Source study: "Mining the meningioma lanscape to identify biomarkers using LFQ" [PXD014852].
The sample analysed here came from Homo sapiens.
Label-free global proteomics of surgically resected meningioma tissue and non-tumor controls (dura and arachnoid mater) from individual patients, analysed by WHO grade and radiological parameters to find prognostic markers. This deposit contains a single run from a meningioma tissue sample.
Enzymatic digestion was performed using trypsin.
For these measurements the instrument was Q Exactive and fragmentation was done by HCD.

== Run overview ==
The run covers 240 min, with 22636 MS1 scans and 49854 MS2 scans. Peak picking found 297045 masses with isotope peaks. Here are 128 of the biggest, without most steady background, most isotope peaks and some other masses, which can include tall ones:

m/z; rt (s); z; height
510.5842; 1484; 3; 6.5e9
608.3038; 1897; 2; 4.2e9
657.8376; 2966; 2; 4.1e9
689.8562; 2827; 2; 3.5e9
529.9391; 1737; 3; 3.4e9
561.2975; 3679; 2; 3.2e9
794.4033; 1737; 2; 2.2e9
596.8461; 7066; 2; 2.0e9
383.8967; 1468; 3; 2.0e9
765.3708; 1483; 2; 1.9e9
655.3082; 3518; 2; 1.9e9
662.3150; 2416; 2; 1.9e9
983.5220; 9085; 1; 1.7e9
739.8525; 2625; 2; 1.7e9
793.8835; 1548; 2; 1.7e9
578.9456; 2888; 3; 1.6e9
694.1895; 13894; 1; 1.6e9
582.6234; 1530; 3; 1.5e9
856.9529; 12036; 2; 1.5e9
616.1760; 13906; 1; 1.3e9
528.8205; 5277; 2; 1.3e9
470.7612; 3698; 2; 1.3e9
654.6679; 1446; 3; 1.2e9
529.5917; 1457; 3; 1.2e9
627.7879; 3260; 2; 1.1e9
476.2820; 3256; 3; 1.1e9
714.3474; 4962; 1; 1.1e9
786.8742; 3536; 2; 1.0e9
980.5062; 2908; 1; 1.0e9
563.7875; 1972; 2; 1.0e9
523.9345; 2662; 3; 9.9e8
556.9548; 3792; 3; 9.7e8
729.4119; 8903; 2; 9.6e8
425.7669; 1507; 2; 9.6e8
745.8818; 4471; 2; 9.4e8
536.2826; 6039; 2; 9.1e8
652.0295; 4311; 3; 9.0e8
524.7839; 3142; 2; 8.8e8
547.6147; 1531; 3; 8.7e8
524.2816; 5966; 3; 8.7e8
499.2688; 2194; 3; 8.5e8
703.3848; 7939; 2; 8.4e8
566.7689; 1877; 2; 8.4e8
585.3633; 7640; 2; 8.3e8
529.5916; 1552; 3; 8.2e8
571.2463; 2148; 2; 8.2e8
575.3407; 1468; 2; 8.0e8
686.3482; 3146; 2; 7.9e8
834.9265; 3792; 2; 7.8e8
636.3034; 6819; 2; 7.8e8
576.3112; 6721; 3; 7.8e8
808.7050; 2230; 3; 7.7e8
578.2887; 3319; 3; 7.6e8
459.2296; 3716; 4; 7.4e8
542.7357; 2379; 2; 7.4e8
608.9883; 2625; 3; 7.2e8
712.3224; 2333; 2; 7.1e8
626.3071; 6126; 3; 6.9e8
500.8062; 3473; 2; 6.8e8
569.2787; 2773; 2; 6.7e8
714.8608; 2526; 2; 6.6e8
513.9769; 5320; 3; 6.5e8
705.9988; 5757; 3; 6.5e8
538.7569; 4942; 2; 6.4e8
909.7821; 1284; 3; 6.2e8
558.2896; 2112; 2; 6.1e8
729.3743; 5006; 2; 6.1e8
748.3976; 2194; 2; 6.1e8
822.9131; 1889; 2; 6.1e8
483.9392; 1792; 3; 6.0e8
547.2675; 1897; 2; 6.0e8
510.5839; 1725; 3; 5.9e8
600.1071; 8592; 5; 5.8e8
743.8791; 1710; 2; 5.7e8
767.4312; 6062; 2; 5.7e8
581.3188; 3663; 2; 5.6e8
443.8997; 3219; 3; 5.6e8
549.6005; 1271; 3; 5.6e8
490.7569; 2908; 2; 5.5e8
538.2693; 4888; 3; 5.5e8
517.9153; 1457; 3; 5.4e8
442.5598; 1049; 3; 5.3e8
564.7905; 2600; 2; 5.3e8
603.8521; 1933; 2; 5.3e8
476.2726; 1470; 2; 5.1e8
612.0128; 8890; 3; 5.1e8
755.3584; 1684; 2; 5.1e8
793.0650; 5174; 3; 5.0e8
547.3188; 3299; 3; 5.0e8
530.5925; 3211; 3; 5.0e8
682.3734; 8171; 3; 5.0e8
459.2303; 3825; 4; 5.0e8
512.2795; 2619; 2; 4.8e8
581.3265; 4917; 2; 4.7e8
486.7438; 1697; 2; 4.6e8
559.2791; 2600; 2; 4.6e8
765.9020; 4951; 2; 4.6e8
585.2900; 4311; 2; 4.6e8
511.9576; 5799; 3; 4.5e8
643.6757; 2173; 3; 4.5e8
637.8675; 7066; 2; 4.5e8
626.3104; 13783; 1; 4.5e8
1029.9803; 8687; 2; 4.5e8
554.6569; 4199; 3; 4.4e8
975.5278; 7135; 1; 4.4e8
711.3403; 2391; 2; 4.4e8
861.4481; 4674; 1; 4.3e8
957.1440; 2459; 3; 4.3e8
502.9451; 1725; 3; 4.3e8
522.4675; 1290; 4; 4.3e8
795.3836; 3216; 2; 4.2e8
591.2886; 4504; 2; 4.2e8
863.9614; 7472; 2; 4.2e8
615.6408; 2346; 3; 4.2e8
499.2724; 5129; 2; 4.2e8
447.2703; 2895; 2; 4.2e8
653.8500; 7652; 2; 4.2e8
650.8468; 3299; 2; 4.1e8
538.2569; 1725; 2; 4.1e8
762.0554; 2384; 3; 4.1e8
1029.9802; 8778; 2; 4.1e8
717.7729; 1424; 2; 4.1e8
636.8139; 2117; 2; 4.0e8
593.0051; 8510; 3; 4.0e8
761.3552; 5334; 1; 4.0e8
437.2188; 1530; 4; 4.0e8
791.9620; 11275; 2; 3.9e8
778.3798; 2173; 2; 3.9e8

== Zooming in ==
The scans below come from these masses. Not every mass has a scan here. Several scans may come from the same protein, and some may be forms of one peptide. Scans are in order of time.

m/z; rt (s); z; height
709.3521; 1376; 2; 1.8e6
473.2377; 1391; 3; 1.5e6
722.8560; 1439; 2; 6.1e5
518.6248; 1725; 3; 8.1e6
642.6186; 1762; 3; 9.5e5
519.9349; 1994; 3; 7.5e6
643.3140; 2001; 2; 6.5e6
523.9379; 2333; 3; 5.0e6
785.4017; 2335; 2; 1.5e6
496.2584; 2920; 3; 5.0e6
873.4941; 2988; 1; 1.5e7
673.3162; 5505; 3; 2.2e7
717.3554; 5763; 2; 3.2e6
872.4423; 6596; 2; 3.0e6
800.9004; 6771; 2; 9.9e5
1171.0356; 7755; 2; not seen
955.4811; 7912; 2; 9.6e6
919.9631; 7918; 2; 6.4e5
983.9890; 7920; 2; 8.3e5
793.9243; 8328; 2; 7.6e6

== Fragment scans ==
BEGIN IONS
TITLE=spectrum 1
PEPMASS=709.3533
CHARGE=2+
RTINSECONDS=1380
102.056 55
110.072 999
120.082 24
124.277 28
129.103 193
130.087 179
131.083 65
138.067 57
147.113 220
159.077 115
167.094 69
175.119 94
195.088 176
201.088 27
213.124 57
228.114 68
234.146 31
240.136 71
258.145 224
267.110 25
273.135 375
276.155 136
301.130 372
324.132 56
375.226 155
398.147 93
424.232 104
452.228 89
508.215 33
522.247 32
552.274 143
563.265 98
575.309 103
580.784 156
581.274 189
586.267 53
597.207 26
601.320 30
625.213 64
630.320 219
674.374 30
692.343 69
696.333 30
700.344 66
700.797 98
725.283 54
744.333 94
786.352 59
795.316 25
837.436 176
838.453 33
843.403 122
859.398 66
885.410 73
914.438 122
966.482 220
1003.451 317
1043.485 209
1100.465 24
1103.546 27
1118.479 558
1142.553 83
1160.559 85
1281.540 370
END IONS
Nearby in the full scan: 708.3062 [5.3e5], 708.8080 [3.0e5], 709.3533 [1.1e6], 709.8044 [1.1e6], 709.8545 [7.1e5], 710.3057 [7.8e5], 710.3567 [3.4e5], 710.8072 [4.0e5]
Fragment assignments:
y1 +K: 147.113
y2 +E: 276.155
y3 +V: 375.226
y5 +AE: 575.309
y6 +V: 674.374
y7 +Y: 837.436
y8 +E: 966.482
y9 +H: 1103.546
y9^2: 552.274
y10 +G: 1160.559
y10^2: 580.784
y11^2 +V: 630.320
b2 +SA: 159.077
b3 +V: 258.145
b5 +GH: 452.228
b6 +E: 581.274
b7 +Y: 744.333
b8 +V: 843.403
b9 +A: 914.438
b10 +E: 1043.485
b10^2: 522.247
b11 +V: 1142.553
y1-18: 129.103
y1-17: 130.087
b3-18: 240.136
b6-18: 563.265
a2: 131.083
a5: 424.232
precursor-18^2: 700.344
GH-28 internal: 167.094
GH internal: 195.088
AE internal: 201.088
HE internal: 267.110
GHE internal: 324.132
Imm-E: 102.056
Imm-H: 110.072
Best match: SAVGHEYVAEVEK
Posterior probability: 99%
From: Hematopoietic lineage cell-specific protein (HCLS1, P14317)

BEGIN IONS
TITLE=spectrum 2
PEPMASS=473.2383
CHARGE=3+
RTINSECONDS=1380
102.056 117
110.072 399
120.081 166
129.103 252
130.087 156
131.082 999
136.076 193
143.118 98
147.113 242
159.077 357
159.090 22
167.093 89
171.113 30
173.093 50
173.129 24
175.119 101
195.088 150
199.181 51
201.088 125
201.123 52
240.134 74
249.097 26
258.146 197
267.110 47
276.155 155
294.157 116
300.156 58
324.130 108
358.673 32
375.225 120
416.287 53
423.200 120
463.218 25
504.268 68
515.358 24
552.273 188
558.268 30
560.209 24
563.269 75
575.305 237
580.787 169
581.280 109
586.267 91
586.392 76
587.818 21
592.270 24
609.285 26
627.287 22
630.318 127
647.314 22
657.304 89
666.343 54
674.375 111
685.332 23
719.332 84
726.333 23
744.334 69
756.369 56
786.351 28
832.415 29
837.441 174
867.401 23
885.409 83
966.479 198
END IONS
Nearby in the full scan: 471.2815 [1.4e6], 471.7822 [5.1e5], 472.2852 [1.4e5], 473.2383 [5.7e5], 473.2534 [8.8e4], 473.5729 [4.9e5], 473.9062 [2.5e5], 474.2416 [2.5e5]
Same neutral mass as scan 1, at another charge and at about the same time. The peaks in common include scan 1's y3, y5, y6, y7, y8, y9^2, y10^2 and y11^2.
Fragment assignments:
y1 +K: 147.113
y2 +E: 276.155
y3 +V: 375.225
y4 +E: 504.268
y5 +A: 575.305
y6 +V: 674.375
y7 +Y: 837.441
y8 +E: 966.479
y9^2 +H: 552.273
y10^2 +G: 580.787
y11^2 +V: 630.318
b2 +SA: 159.077
b3 +V: 258.146
b7: 744.334
y1-18: 129.103
y1-17: 130.087
b3-18: 240.134
a2: 131.082
AV-28 internal: 143.118
GH-28 internal: 167.093
AV internal: 171.113
AE-28 internal: 173.093
GH internal: 195.088
AE internal: 201.088
HE-18 internal: 249.097
HE internal: 267.110
VGH internal: 294.157
VAE internal: 300.156
GHE internal: 324.130
VGHE internal: 423.200
EYVA internal: 463.218
Imm-E: 102.056
Imm-H: 110.072
Imm-Y: 136.076
Best match: SAVGHEYVAEVEK
Posterior probability: 99%
From: Hematopoietic lineage cell-specific protein (HCLS1, P14317)

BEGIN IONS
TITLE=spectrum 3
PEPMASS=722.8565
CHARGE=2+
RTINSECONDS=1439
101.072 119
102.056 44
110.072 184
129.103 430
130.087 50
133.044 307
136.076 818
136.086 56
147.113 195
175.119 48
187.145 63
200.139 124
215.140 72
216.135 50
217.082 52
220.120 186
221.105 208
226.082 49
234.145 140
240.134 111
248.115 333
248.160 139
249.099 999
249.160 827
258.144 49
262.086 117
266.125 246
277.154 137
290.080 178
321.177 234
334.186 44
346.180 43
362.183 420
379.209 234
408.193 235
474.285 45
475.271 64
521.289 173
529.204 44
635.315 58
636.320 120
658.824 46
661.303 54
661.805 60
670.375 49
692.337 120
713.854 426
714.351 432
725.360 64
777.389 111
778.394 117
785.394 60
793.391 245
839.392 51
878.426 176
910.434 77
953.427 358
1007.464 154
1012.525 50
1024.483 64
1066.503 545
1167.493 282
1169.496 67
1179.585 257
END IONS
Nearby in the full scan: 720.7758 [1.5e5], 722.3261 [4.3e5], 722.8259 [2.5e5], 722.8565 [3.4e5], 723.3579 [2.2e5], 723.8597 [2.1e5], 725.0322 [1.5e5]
Fragment assignments:
y1 +K: 147.113
y2 +T: 248.160
y3 +C(+57.02): 408.193
y5 +NL: 635.315
y6 +G: 692.337
y7 +T: 793.391
y8 +C(+57.02): 953.427
y9 +L: 1066.503
y10 +I: 1179.585
y11^2 +H: 658.824
b2 +QH: 266.125
b3 +I: 379.209
y1-18: 129.103
y1-17: 130.087
b2-18: 248.115
b2-17: 249.099
b3-17: 362.183
b4-18: 474.285
b4-17: 475.271
a1: 101.072
precursor-18^2: 713.854
precursor-17^2: 714.351
C(+57.02)T internal: 262.086
Imm-H: 110.072
Imm-C(cam): 133.044
Best match: QHILC(+57.02)TGNLC(+57.02)TK
Posterior probability: 99%
From: Vacuolar protein sorting-associated protein 29 (VPS29, Q9UBQ0)

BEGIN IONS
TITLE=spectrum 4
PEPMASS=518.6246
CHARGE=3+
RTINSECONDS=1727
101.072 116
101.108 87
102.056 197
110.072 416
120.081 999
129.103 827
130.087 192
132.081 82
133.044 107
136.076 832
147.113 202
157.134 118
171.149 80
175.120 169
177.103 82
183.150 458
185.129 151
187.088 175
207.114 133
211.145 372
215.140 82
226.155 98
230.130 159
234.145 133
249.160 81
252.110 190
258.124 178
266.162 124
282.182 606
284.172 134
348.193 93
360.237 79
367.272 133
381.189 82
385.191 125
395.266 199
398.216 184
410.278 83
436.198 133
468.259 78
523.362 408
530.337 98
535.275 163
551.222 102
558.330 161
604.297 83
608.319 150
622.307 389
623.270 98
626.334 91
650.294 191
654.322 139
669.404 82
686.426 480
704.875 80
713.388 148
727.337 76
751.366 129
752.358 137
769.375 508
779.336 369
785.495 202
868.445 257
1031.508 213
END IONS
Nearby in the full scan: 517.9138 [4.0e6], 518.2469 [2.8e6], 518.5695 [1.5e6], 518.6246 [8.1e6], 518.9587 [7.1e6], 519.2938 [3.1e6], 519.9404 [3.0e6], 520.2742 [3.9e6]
Fragment assignments:
y1 +K: 147.113
y2 +H: 284.172
y3 +N: 398.216
y4 +H: 535.275
y5 +S: 622.307
y6 +F: 769.375
y6^2: 385.191
y7 +V: 868.445
y8 +Y: 1031.508
y10^2 +AL: 608.319
y12^2 +PL: 713.388
b2 +KP: 226.155
b4 +LA: 410.278
b5 +L: 523.362
b6 +Y: 686.426
b7 +V: 785.495
y1-18: 129.103
y1-17: 130.087
y2-18: 266.162
y3-17: 381.189
y5-18: 604.297
y6-18: 751.366
y12-17^2: 704.875
b6-17: 669.404
a1: 101.108
LA-28 internal: 157.134
PL-28 internal: 183.150
LA internal: 185.129
PL internal: 211.145
HN internal: 252.110
PLA internal: 282.182
ALY internal: 348.193
PLAL internal: 395.266
PLALY internal: 558.330
Imm-H: 110.072
Imm-F: 120.081
Imm-Y: 136.076
Best match: KPLALYVFSHNHK
Posterior probability: 99%
From: Aldehyde dehydrogenase family 3 member A2 (ALDH3A2, P51648)

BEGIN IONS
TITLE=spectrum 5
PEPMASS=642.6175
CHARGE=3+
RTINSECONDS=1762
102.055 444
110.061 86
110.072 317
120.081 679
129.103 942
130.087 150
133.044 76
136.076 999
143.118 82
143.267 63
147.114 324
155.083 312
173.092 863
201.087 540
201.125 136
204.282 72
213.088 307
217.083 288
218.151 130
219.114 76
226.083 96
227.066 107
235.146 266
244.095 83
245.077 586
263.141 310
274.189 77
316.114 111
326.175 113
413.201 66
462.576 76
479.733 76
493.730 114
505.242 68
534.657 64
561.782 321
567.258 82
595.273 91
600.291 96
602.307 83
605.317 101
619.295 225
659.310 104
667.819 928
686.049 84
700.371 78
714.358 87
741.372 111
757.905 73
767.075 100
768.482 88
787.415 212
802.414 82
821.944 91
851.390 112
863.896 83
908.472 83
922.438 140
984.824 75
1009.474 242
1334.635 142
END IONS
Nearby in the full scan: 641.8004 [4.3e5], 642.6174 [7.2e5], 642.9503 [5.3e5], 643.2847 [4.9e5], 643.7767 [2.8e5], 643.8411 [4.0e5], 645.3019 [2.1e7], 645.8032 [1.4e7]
Fragment assignments:
y1 +K: 147.114
y2 +A: 218.151
y5 +NHM: 600.291
y7 +HN: 851.390
y8 +A: 922.438
y9 +S: 1009.474
y9^2: 505.242
y10^2 +L: 561.782
y11^2 +D: 619.295
y12 +P: 1334.635
y12^2: 667.819
b2 +AE: 201.087
b3 +D: 316.114
y1-18: 129.103
y1-17: 130.087
y2-17: 201.125
y12-17^2: 659.310
a2: 173.092
PD internal: 213.088
ED-28 internal: 217.083
ED-18 internal: 227.066
ED internal: 245.077
PDL internal: 326.175
Imm-E: 102.055
Imm-H: 110.072
Imm-F: 120.081
Best match: AEDEFPDLSAHNNHMAK
Posterior probability: 99%
From: Creatine kinase B-type (CKB, P12277)

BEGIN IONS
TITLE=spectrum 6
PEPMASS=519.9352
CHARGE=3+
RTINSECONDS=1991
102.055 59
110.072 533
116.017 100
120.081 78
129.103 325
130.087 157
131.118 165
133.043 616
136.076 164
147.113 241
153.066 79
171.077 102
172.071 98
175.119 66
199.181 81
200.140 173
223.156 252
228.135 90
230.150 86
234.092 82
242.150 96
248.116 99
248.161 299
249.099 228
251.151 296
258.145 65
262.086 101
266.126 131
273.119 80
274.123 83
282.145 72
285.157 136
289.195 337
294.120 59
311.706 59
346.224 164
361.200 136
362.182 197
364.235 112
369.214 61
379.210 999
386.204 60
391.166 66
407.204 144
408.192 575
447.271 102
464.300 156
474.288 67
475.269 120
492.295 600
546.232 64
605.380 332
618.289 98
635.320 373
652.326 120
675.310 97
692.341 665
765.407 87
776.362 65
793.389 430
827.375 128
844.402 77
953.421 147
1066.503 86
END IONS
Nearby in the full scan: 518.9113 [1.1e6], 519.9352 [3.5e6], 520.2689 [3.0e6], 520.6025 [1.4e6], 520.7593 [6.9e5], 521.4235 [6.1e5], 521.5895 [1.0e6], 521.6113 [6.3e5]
Compared with scan 3, the neutral mass is about 113.09 Da heavier. Recurring here: scan 3's y1, y2, y3, y5, y6, y7, y8 and y9. Shifted by that mass: scan 3's b2 to 379.210 (b3 here), b3 to 492.295 (b4 here).
Fragment assignments:
y1 +K: 147.113
y2 +T: 248.161
y3 +C(+57.02): 408.192
y5 +NL: 635.320
y6 +G: 692.341
y7 +T: 793.389
y8 +C(+57.02): 953.421
y9 +L: 1066.503
b2 +IQ: 242.150
b3 +H: 379.210
b4 +I: 492.295
b5 +L: 605.380
b6 +C(+57.02): 765.407
y1-18: 129.103
y1-17: 130.087
y2-18: 230.150
y3-17: 391.166
y5-17: 618.289
y6-17: 675.310
y7-17: 776.362
b3-18: 361.200
b3-17: 362.182
b4-18: 474.288
b4-17: 475.269
a4: 464.300
GN internal: 172.071
NL-28 internal: 200.140
HI-28 internal: 223.156
NL internal: 228.135
C(+57.02)T-28 internal: 234.092
HI internal: 251.151
C(+57.02)T internal: 262.086
QH internal: 266.126
TGN internal: 273.119
LC(+57.02) internal: 274.123
GNL internal: 285.157
HIL internal: 364.235
TGNL internal: 386.204
Imm-H: 110.072
Imm-C(cam): 133.043
Best match: IQHILC(+57.02)TGNLC(+57.02)TK
Posterior probability: 99%
From: Vacuolar protein sorting-associated protein 29 (VPS29, Q9UBQ0)

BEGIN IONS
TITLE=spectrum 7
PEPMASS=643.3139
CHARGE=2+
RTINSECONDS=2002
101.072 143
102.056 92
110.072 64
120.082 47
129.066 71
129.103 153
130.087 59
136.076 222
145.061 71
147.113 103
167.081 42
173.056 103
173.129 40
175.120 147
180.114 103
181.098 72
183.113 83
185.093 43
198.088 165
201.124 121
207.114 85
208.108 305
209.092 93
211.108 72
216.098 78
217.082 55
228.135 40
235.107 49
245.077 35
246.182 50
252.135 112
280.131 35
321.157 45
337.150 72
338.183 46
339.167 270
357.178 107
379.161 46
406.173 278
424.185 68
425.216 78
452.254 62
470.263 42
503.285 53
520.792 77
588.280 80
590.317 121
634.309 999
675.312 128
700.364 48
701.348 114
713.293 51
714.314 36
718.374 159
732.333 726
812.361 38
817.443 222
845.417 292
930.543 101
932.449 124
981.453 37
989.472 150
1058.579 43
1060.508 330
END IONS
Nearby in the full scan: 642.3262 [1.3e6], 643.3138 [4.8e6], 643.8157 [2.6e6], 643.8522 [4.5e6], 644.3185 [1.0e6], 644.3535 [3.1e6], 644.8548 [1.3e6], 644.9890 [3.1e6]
Fragment assignments:
y1 +R: 175.120
y2 +Y: 338.183
y3 +S: 425.216
y4 +Y: 588.280
y5 +S: 675.312
y6 +G: 732.333
y7 +L: 845.417
y8 +S: 932.449
y9 +G: 989.472
y10 +A: 1060.508
y2-17: 321.157
b2-18: 208.108
b2-17: 209.092
b3-17: 280.131
b4-17: 337.150
b5-17: 424.185
a1: 101.072
precursor-18^2: 634.309
AG internal: 129.066
GS internal: 145.061
SL-28 internal: 173.129
SL-18 internal: 183.113
AGS-18 internal: 198.088
SL internal: 201.124
AGS internal: 216.098
Imm-Y: 136.076
Best match: QPAGSLGSYSYR
Posterior probability: 99%
From: Prostaglandin-H2 D-isomerase (PTGDS, P41222)

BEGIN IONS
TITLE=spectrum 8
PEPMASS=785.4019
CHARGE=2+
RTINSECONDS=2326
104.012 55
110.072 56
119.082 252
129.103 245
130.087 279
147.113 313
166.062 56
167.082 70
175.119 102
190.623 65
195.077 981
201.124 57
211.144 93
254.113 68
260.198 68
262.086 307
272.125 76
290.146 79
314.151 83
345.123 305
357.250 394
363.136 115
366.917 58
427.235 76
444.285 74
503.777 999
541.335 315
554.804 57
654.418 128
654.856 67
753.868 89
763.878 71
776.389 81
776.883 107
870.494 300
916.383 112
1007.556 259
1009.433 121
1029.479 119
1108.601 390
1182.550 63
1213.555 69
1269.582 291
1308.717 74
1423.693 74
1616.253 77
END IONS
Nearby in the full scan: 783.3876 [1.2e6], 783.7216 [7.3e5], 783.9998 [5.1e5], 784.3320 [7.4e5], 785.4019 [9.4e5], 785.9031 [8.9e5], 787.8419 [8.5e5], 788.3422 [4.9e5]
Fragment assignments:
y1 +K: 147.113
y2 +L: 260.198
y3 +P: 357.250
y4 +S: 444.285
y5 +P: 541.335
y6 +L: 654.418
y8 +TD: 870.494
y9 +H: 1007.556
y10 +T: 1108.601
y10^2: 554.804
y12 +TV: 1308.717
y12^2: 654.856
b2 +TC(+57.02): 262.086
b3 +T: 363.136
b8: 916.383
b9 +L: 1029.479
b11 +PS: 1213.555
b13 +PL: 1423.693
y1-18: 129.103
y1-17: 130.087
y8-17^2: 427.235
b3-18: 345.123
precursor-18^2: 776.389
precursor-17^2: 776.883
TV internal: 201.124
LP internal: 211.144
Imm-H: 110.072
Best match: TC(+57.02)TVTHTDLPSPLK
Posterior probability: 99%
From: Immunoglobulin heavy constant mu (IGHM, P01871) (or a close relative)

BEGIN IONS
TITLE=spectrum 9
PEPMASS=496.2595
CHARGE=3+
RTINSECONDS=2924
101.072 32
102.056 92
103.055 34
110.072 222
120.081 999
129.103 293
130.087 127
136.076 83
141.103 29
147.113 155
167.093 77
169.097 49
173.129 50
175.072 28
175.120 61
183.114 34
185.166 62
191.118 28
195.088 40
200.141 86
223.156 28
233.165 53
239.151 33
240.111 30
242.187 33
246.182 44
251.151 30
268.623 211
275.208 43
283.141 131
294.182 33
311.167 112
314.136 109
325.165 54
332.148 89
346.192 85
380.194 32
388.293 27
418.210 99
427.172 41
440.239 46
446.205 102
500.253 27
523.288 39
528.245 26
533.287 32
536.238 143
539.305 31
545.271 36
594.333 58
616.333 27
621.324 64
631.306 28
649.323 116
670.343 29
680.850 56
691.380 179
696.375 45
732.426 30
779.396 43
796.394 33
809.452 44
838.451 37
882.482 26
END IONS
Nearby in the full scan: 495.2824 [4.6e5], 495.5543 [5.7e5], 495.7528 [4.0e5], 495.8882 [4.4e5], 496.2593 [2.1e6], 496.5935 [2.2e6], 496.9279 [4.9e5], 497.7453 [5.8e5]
Fragment assignments:
y1 +K: 147.113
y2 +V: 246.182
y4 +NY: 523.288
y6 +PA: 691.380
y6^2: 346.192
y7 +F: 838.451
b2 +HG: 195.088
b3 +H: 332.148
b4^2 +F: 240.111
b5 +G: 536.238
b5^2: 268.623
b6 +L: 649.323
b6^2: 325.165
b7 +F: 796.394
y1-18: 129.103
y1-17: 130.087
b3-18: 314.136
b6-18: 631.306
a2: 167.093
a6: 621.324
PA-28 internal: 141.103
PA internal: 169.097
PAN internal: 283.141
PANY internal: 446.205
PANYV internal: 545.271
Imm-H: 110.072
Imm-F: 120.081
Imm-Y: 136.076
Best match: HGHFGLFPANYVK
Posterior probability: 99%
From: Hematopoietic lineage cell-specific protein (HCLS1, P14317)

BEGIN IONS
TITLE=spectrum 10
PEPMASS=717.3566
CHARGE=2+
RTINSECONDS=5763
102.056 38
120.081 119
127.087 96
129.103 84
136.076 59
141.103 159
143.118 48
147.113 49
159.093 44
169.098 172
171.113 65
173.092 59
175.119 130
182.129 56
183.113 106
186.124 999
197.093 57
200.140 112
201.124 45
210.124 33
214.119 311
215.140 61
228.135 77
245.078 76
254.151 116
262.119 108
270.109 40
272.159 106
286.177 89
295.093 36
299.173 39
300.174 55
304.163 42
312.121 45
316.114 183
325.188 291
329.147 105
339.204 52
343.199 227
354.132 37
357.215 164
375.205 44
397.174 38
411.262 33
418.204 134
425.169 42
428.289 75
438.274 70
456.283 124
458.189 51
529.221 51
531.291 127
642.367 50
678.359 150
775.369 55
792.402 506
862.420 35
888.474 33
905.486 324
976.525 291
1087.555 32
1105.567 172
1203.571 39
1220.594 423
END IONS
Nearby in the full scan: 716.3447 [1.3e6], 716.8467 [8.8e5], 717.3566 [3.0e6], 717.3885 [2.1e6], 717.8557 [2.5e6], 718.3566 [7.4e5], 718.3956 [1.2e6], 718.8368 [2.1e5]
Fragment assignments:
y1 +R: 175.119
y2 +E: 304.163
y3 +N: 418.204
y4 +I: 531.291
y5 +F: 678.359
y6 +N: 792.402
y7 +I: 905.486
y8 +A: 976.525
y9 +E: 1105.567
y10 +D: 1220.594
b2 +NV: 214.119
b3 +D: 329.147
b4 +E: 458.189
y6-17: 775.369
y9-18: 1087.555
y10-17: 1203.571
b2-17: 197.093
b3-17: 312.121
a2: 186.124
IN-28 internal: 200.140
IN internal: 228.135
DE internal: 245.078
NF internal: 262.119
AIN internal: 299.173
DEA internal: 316.114
INF internal: 375.205
Imm-E: 102.056
Imm-F: 120.081
Best match: NVDEAINFINER
Posterior probability: 99%
From: Aldehyde dehydrogenase family 3 member A2 (ALDH3A2, P51648)

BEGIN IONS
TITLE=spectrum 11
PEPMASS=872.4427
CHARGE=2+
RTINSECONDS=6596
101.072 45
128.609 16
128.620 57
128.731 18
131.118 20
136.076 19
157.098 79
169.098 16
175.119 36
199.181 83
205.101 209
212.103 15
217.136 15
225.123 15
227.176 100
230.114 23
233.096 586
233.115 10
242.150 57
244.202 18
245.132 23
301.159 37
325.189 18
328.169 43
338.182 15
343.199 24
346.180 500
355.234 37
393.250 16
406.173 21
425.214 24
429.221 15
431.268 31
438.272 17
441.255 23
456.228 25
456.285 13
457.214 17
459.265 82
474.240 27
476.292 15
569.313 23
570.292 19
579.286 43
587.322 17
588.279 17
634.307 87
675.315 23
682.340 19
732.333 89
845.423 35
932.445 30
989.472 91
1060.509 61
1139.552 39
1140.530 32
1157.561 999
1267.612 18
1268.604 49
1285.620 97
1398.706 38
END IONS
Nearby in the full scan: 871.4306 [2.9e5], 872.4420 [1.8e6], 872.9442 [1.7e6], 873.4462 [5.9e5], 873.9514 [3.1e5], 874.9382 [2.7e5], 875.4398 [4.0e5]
Against scan 7, this peptide measures about 458.26 Da heavier. Recurring here: that scan's y3, y4, y5, y6, y7, y8, y9 and y10.
Fragment assignments:
y1 +R: 175.119
y2 +Y: 338.182
y3 +S: 425.214
y4 +Y: 588.279
y5 +S: 675.315
y6 +G: 732.333
y7 +L: 845.423
y8 +S: 932.445
y9 +G: 989.472
y10 +A: 1060.509
y11 +P: 1157.561
y11^2: 579.286
y12 +Q: 1285.620
y13 +L: 1398.706
b2 +TM: 233.096
b3 +L: 346.180
b4 +L: 459.265
b5 +Q: 587.322
y11-18: 1139.552
y11-17: 1140.530
y12-18: 1267.612
y12-17: 1268.604
y12-18^2: 634.307
b3-18: 328.169
b4-18: 441.255
b5-18: 569.313
b5-17: 570.292
a2: 205.101
a4: 431.268
PA internal: 169.098
LL-28 internal: 199.181
ML-28 internal: 217.136
LL internal: 227.176
LQ internal: 242.150
ML internal: 245.132
LLQ internal: 355.234
Imm-Q: 101.072
Imm-Y: 136.076
Best match: TMLLQPAGSLGSYSYR
Posterior probability: 99%
From: Prostaglandin-H2 D-isomerase (PTGDS, P41222)

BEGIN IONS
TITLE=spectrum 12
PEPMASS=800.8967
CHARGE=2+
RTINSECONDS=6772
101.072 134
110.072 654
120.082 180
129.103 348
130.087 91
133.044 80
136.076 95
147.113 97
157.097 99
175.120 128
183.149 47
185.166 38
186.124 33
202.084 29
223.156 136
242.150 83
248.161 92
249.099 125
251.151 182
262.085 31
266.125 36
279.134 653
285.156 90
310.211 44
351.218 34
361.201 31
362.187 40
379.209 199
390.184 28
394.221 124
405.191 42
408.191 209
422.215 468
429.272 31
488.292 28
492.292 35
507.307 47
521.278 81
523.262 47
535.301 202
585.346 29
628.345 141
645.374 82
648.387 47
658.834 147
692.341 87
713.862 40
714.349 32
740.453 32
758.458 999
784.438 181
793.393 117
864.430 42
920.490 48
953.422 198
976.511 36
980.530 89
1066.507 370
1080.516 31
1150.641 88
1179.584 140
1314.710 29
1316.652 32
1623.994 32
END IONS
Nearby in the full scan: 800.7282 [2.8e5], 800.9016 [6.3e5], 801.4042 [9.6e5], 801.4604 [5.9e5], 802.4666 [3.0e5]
Against scan 6, this peptide measures about 43.00 Da heavier. Shared peaks include scan 6's y1, y2, y3, y6, y7, y8 and y9. Moved by the same mass: scan 6's b3 to 422.215, b4 to 535.301, b5 to 648.387.
Fragment assignments:
y1 +K: 147.113
y2 +T: 248.161
y3 +C(+57.02): 408.191
y4 +L: 521.278
y6 +GN: 692.341
y7 +T: 793.393
y8 +C(+57.02): 953.422
y9 +L: 1066.507
y10 +I: 1179.584
y11 +H: 1316.652
y11^2: 658.834
b1 +(+43.01)-I: 157.097
b2 +Q: 285.156
b3 +H: 422.215
b4 +I: 535.301
b5 +L: 648.387
b9: 1080.516
y1-17: 130.087
y3-18: 390.184
y12-18^2: 713.862
y12-17^2: 714.349
b3-17: 405.191
a1: 129.103
a3: 394.221
a4: 507.307
HI-28 internal: 223.156
HI internal: 251.151
C(+57.02)T internal: 262.085
QH internal: 266.125
QHI internal: 379.209
QHIL internal: 492.292
Imm-Q: 101.072
Imm-H: 110.072
Imm-C(cam): 133.044
Best match: (+43.01)-IQHILC(+57.02)TGNLC(+57.02)TK
Posterior probability: 90%
From: Vacuolar protein sorting-associated protein 29 (VPS29, Q9UBQ0)

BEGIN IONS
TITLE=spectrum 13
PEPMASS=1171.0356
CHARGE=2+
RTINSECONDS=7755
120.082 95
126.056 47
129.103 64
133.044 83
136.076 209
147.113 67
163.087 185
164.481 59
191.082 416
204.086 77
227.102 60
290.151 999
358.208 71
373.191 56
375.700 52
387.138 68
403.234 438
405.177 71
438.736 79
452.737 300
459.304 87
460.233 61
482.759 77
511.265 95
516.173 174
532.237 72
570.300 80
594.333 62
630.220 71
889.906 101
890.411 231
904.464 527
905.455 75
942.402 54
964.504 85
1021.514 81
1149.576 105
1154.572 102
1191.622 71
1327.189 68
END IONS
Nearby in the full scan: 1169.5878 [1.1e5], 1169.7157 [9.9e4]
Fragment assignments:
y1 +K: 147.113
y3 +NP: 358.208
y5 +HV: 594.333
y15^2: 889.906
b1 +(+43.01)-F: 191.082
b2 +V: 290.151
b3 +L: 403.234
y1-18: 129.103
a1: 163.087
PE internal: 227.102
VLC(+57.02) internal: 373.191
PEC(+57.02)E internal: 516.173
PEC(+57.02)EN internal: 630.220
Imm-F: 120.082
Imm-C(cam): 133.044
Best match: (+43.01)-FVLC(+57.02)PEC(+57.02)ENPETDLHVNPK
Posterior probability: 40%
From: Eukaryotic translation initiation factor 5 (EIF5, P55010), if the peptide is right

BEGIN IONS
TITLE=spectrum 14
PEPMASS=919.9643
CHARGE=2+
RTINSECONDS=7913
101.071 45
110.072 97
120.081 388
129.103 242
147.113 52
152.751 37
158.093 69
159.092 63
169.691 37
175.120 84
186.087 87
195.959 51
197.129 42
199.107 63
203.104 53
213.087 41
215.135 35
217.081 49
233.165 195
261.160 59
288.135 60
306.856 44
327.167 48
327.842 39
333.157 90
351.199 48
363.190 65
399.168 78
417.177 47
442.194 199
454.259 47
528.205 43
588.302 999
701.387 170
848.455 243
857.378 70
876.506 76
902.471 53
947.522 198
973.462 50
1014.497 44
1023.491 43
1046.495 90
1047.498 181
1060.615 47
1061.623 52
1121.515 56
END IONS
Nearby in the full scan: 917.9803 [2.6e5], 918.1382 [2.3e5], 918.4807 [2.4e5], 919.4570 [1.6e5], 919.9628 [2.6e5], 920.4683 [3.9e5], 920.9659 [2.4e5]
Fragment assignments:
y1 +K: 147.113
y3 +TD: 363.190
y5 +PQ: 588.302
y6 +L: 701.387
y7 +F: 848.455
y8 +V: 947.522
y9 +I: 1060.615
b2 +QG: 186.087
b3 +F: 333.157
y1-18: 129.103
b4-17: 417.177
b9-18: 973.462
b10-17: 1121.515
a1: 101.071
a2: 158.093
DT internal: 217.081
FL-28 internal: 233.165
FL internal: 261.160
PQT internal: 327.167
PQTD internal: 442.194
Imm-F: 120.081
y9+i: 1061.623
Best match: QGFTEDTIVFLPQTDK
Posterior probability: 99%
From: Prostaglandin-H2 D-isomerase (PTGDS, P41222)

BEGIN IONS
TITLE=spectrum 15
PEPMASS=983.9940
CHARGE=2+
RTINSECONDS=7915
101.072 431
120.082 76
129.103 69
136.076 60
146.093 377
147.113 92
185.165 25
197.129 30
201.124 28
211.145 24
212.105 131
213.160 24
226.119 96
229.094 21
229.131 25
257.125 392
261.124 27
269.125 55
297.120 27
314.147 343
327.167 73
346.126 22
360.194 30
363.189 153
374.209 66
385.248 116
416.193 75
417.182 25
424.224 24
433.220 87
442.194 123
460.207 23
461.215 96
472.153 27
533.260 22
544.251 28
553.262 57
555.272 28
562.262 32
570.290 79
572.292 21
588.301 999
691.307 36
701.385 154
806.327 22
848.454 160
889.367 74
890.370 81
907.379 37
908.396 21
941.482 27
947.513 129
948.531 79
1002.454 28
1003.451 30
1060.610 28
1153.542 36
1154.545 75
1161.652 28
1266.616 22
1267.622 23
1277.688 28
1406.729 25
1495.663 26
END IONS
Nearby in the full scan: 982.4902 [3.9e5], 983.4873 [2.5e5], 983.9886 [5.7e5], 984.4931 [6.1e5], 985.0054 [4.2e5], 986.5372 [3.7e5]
Against scan 14, this peptide measures about 128.06 Da heavier. The two peak together, so the shorter may have broken off the longer in the ion source. The peaks in common include scan 14's y1, y3, y5, y6, y7, y8 and y9. Shifted by that mass: scan 14's b2 to 314.147 (b3 here), b3 to 461.215 (b4 here).
Fragment assignments:
y1 +K: 147.113
y3 +TD: 363.189
y5 +PQ: 588.301
y6 +L: 701.385
y7 +F: 848.454
y8 +V: 947.513
y9 +I: 1060.610
y10 +T: 1161.652
b2 +(+57.02)-AQ: 257.125
b3 +G: 314.147
b4 +F: 461.215
b5 +T: 562.262
b6 +E: 691.307
b7 +D: 806.327
b8 +T: 907.379
b11 +IVF: 1266.616
y1-18: 129.103
y5-18: 570.290
b3-17: 297.120
b5-18: 544.251
b8-18: 889.367
b9-18: 1002.454
a1: 101.072
a2: 229.131
a4: 433.220
IV-28 internal: 185.165
LP internal: 211.145
IV internal: 213.160
PQ internal: 226.119
PQT internal: 327.167
TED internal: 346.126
PQTD internal: 442.194
Imm-F: 120.082
b8-18+i: 890.370
b9-18+i: 1003.451
b11+i: 1267.622
Best match: (+57.02)-AQGFTEDTIVFLPQTDK
Posterior probability: 75%
From: Prostaglandin-H2 D-isomerase (PTGDS, P41222), if the peptide is right

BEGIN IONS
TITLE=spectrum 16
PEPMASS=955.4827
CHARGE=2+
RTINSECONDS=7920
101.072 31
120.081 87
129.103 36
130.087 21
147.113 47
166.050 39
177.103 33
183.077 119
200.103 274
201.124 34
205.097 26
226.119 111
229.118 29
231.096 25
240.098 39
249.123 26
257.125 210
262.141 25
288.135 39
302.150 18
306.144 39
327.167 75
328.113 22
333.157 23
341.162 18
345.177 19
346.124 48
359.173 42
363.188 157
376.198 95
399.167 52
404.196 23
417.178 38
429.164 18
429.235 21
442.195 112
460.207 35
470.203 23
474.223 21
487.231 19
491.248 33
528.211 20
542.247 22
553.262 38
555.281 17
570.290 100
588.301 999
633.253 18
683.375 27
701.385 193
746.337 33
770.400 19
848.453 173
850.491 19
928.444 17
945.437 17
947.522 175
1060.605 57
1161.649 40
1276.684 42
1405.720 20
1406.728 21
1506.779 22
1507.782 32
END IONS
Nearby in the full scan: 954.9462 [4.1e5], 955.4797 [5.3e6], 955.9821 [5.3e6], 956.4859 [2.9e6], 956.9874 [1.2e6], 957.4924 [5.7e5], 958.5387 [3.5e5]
Relative to scan 14, this peptide measures about 71.04 Da heavier. The peaks in common include that scan's y1, y3, y5, y6, y7, y8 and y9. Shifted by that mass: scan 14's b2 to 257.125 (b3 here), b3 to 404.196 (b4 here).
Fragment assignments:
y1 +K: 147.113
y2 +D: 262.141
y3 +T: 363.188
y4 +Q: 491.248
y5 +P: 588.301
y6 +L: 701.385
y7 +F: 848.453
y8 +V: 947.522
y9 +I: 1060.605
y10 +T: 1161.649
y11 +D: 1276.684
y12 +E: 1405.720
y13 +T: 1506.779
b2 +AQ: 200.103
b3 +G: 257.125
b4 +F: 404.196
y1-18: 129.103
y1-17: 130.087
y3-18: 345.177
y4-17: 474.223
y5-18: 570.290
y6-18: 683.375
b2-17: 183.077
b3-17: 240.098
b5-18: 487.231
b9-18: 945.437
a4: 376.198
GF-28 internal: 177.103
GF internal: 205.097
PQ internal: 226.119
TE internal: 231.096
FT internal: 249.123
GFT-18 internal: 288.135
GFT internal: 306.144
PQT internal: 327.167
TED-18 internal: 328.113
QGF internal: 333.157
TED internal: 346.124
DTIV internal: 429.235
PQTD internal: 442.195
Imm-Q: 101.072
Imm-F: 120.081
y12+i: 1406.728
y13+i: 1507.782
Best match: AQGFTEDTIVFLPQTDK
Posterior probability: 99%
From: Prostaglandin-H2 D-isomerase (PTGDS, P41222)

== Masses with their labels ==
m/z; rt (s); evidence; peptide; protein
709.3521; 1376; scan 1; SAVGHEYVAEVEK; HCLS1
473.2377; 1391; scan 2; SAVGHEYVAEVEK; HCLS1
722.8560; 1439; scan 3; QHILC(+57.02)TGNLC(+57.02)TK; VPS29
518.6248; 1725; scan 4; KPLALYVFSHNHK; ALDH3A2
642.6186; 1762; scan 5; AEDEFPDLSAHNNHMAK; CKB
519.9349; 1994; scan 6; IQHILC(+57.02)TGNLC(+57.02)TK; VPS29
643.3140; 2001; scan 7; QPAGSLGSYSYR; PTGDS
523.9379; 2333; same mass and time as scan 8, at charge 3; TC(+57.02)TVTHTDLPSPLK; IGHM (or a close relative)
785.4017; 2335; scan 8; TC(+57.02)TVTHTDLPSPLK; IGHM (or a close relative)
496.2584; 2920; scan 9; HGHFGLFPANYVK; HCLS1
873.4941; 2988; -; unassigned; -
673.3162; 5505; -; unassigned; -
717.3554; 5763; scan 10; NVDEAINFINER; ALDH3A2
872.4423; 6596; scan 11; TMLLQPAGSLGSYSYR; PTGDS
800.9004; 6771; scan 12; (+43.01)-IQHILC(+57.02)TGNLC(+57.02)TK; VPS29
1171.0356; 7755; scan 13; (+43.01)-FVLC(+57.02)PEC(+57.02)ENPETDLHVNPK (only a guess); EIF5, if the peptide is right
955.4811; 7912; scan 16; AQGFTEDTIVFLPQTDK; PTGDS
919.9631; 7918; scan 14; QGFTEDTIVFLPQTDK; PTGDS
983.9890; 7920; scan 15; (+57.02)-AQGFTEDTIVFLPQTDK (uncertain); PTGDS, if the peptide is right
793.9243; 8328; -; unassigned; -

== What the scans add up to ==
- Scans 1, 2 and 9: 2 peptides of Hematopoietic lineage cell-specific protein (HCLS1, P14317). These scans cover residues 97-109 and 471-483 of its 486 residues.
- Scans 3, 6 and 12: 2 peptides of Vacuolar protein sorting-associated protein 29 (VPS29, Q9UBQ0). These scans cover residues 31-43 of its 182 residues.
- Scans 4 and 10: 2 peptides of Aldehyde dehydrogenase family 3 member A2 (ALDH3A2, P51648). These scans cover residues 344-355 and 357-369 of its 485 residues.
- Scans 7, 11, 14 and 16: 4 peptides of Prostaglandin-H2 D-isomerase (PTGDS, P41222). These scans cover residues 93-108 and 169-185 of its 190 residues. Scan 15 may belong here too.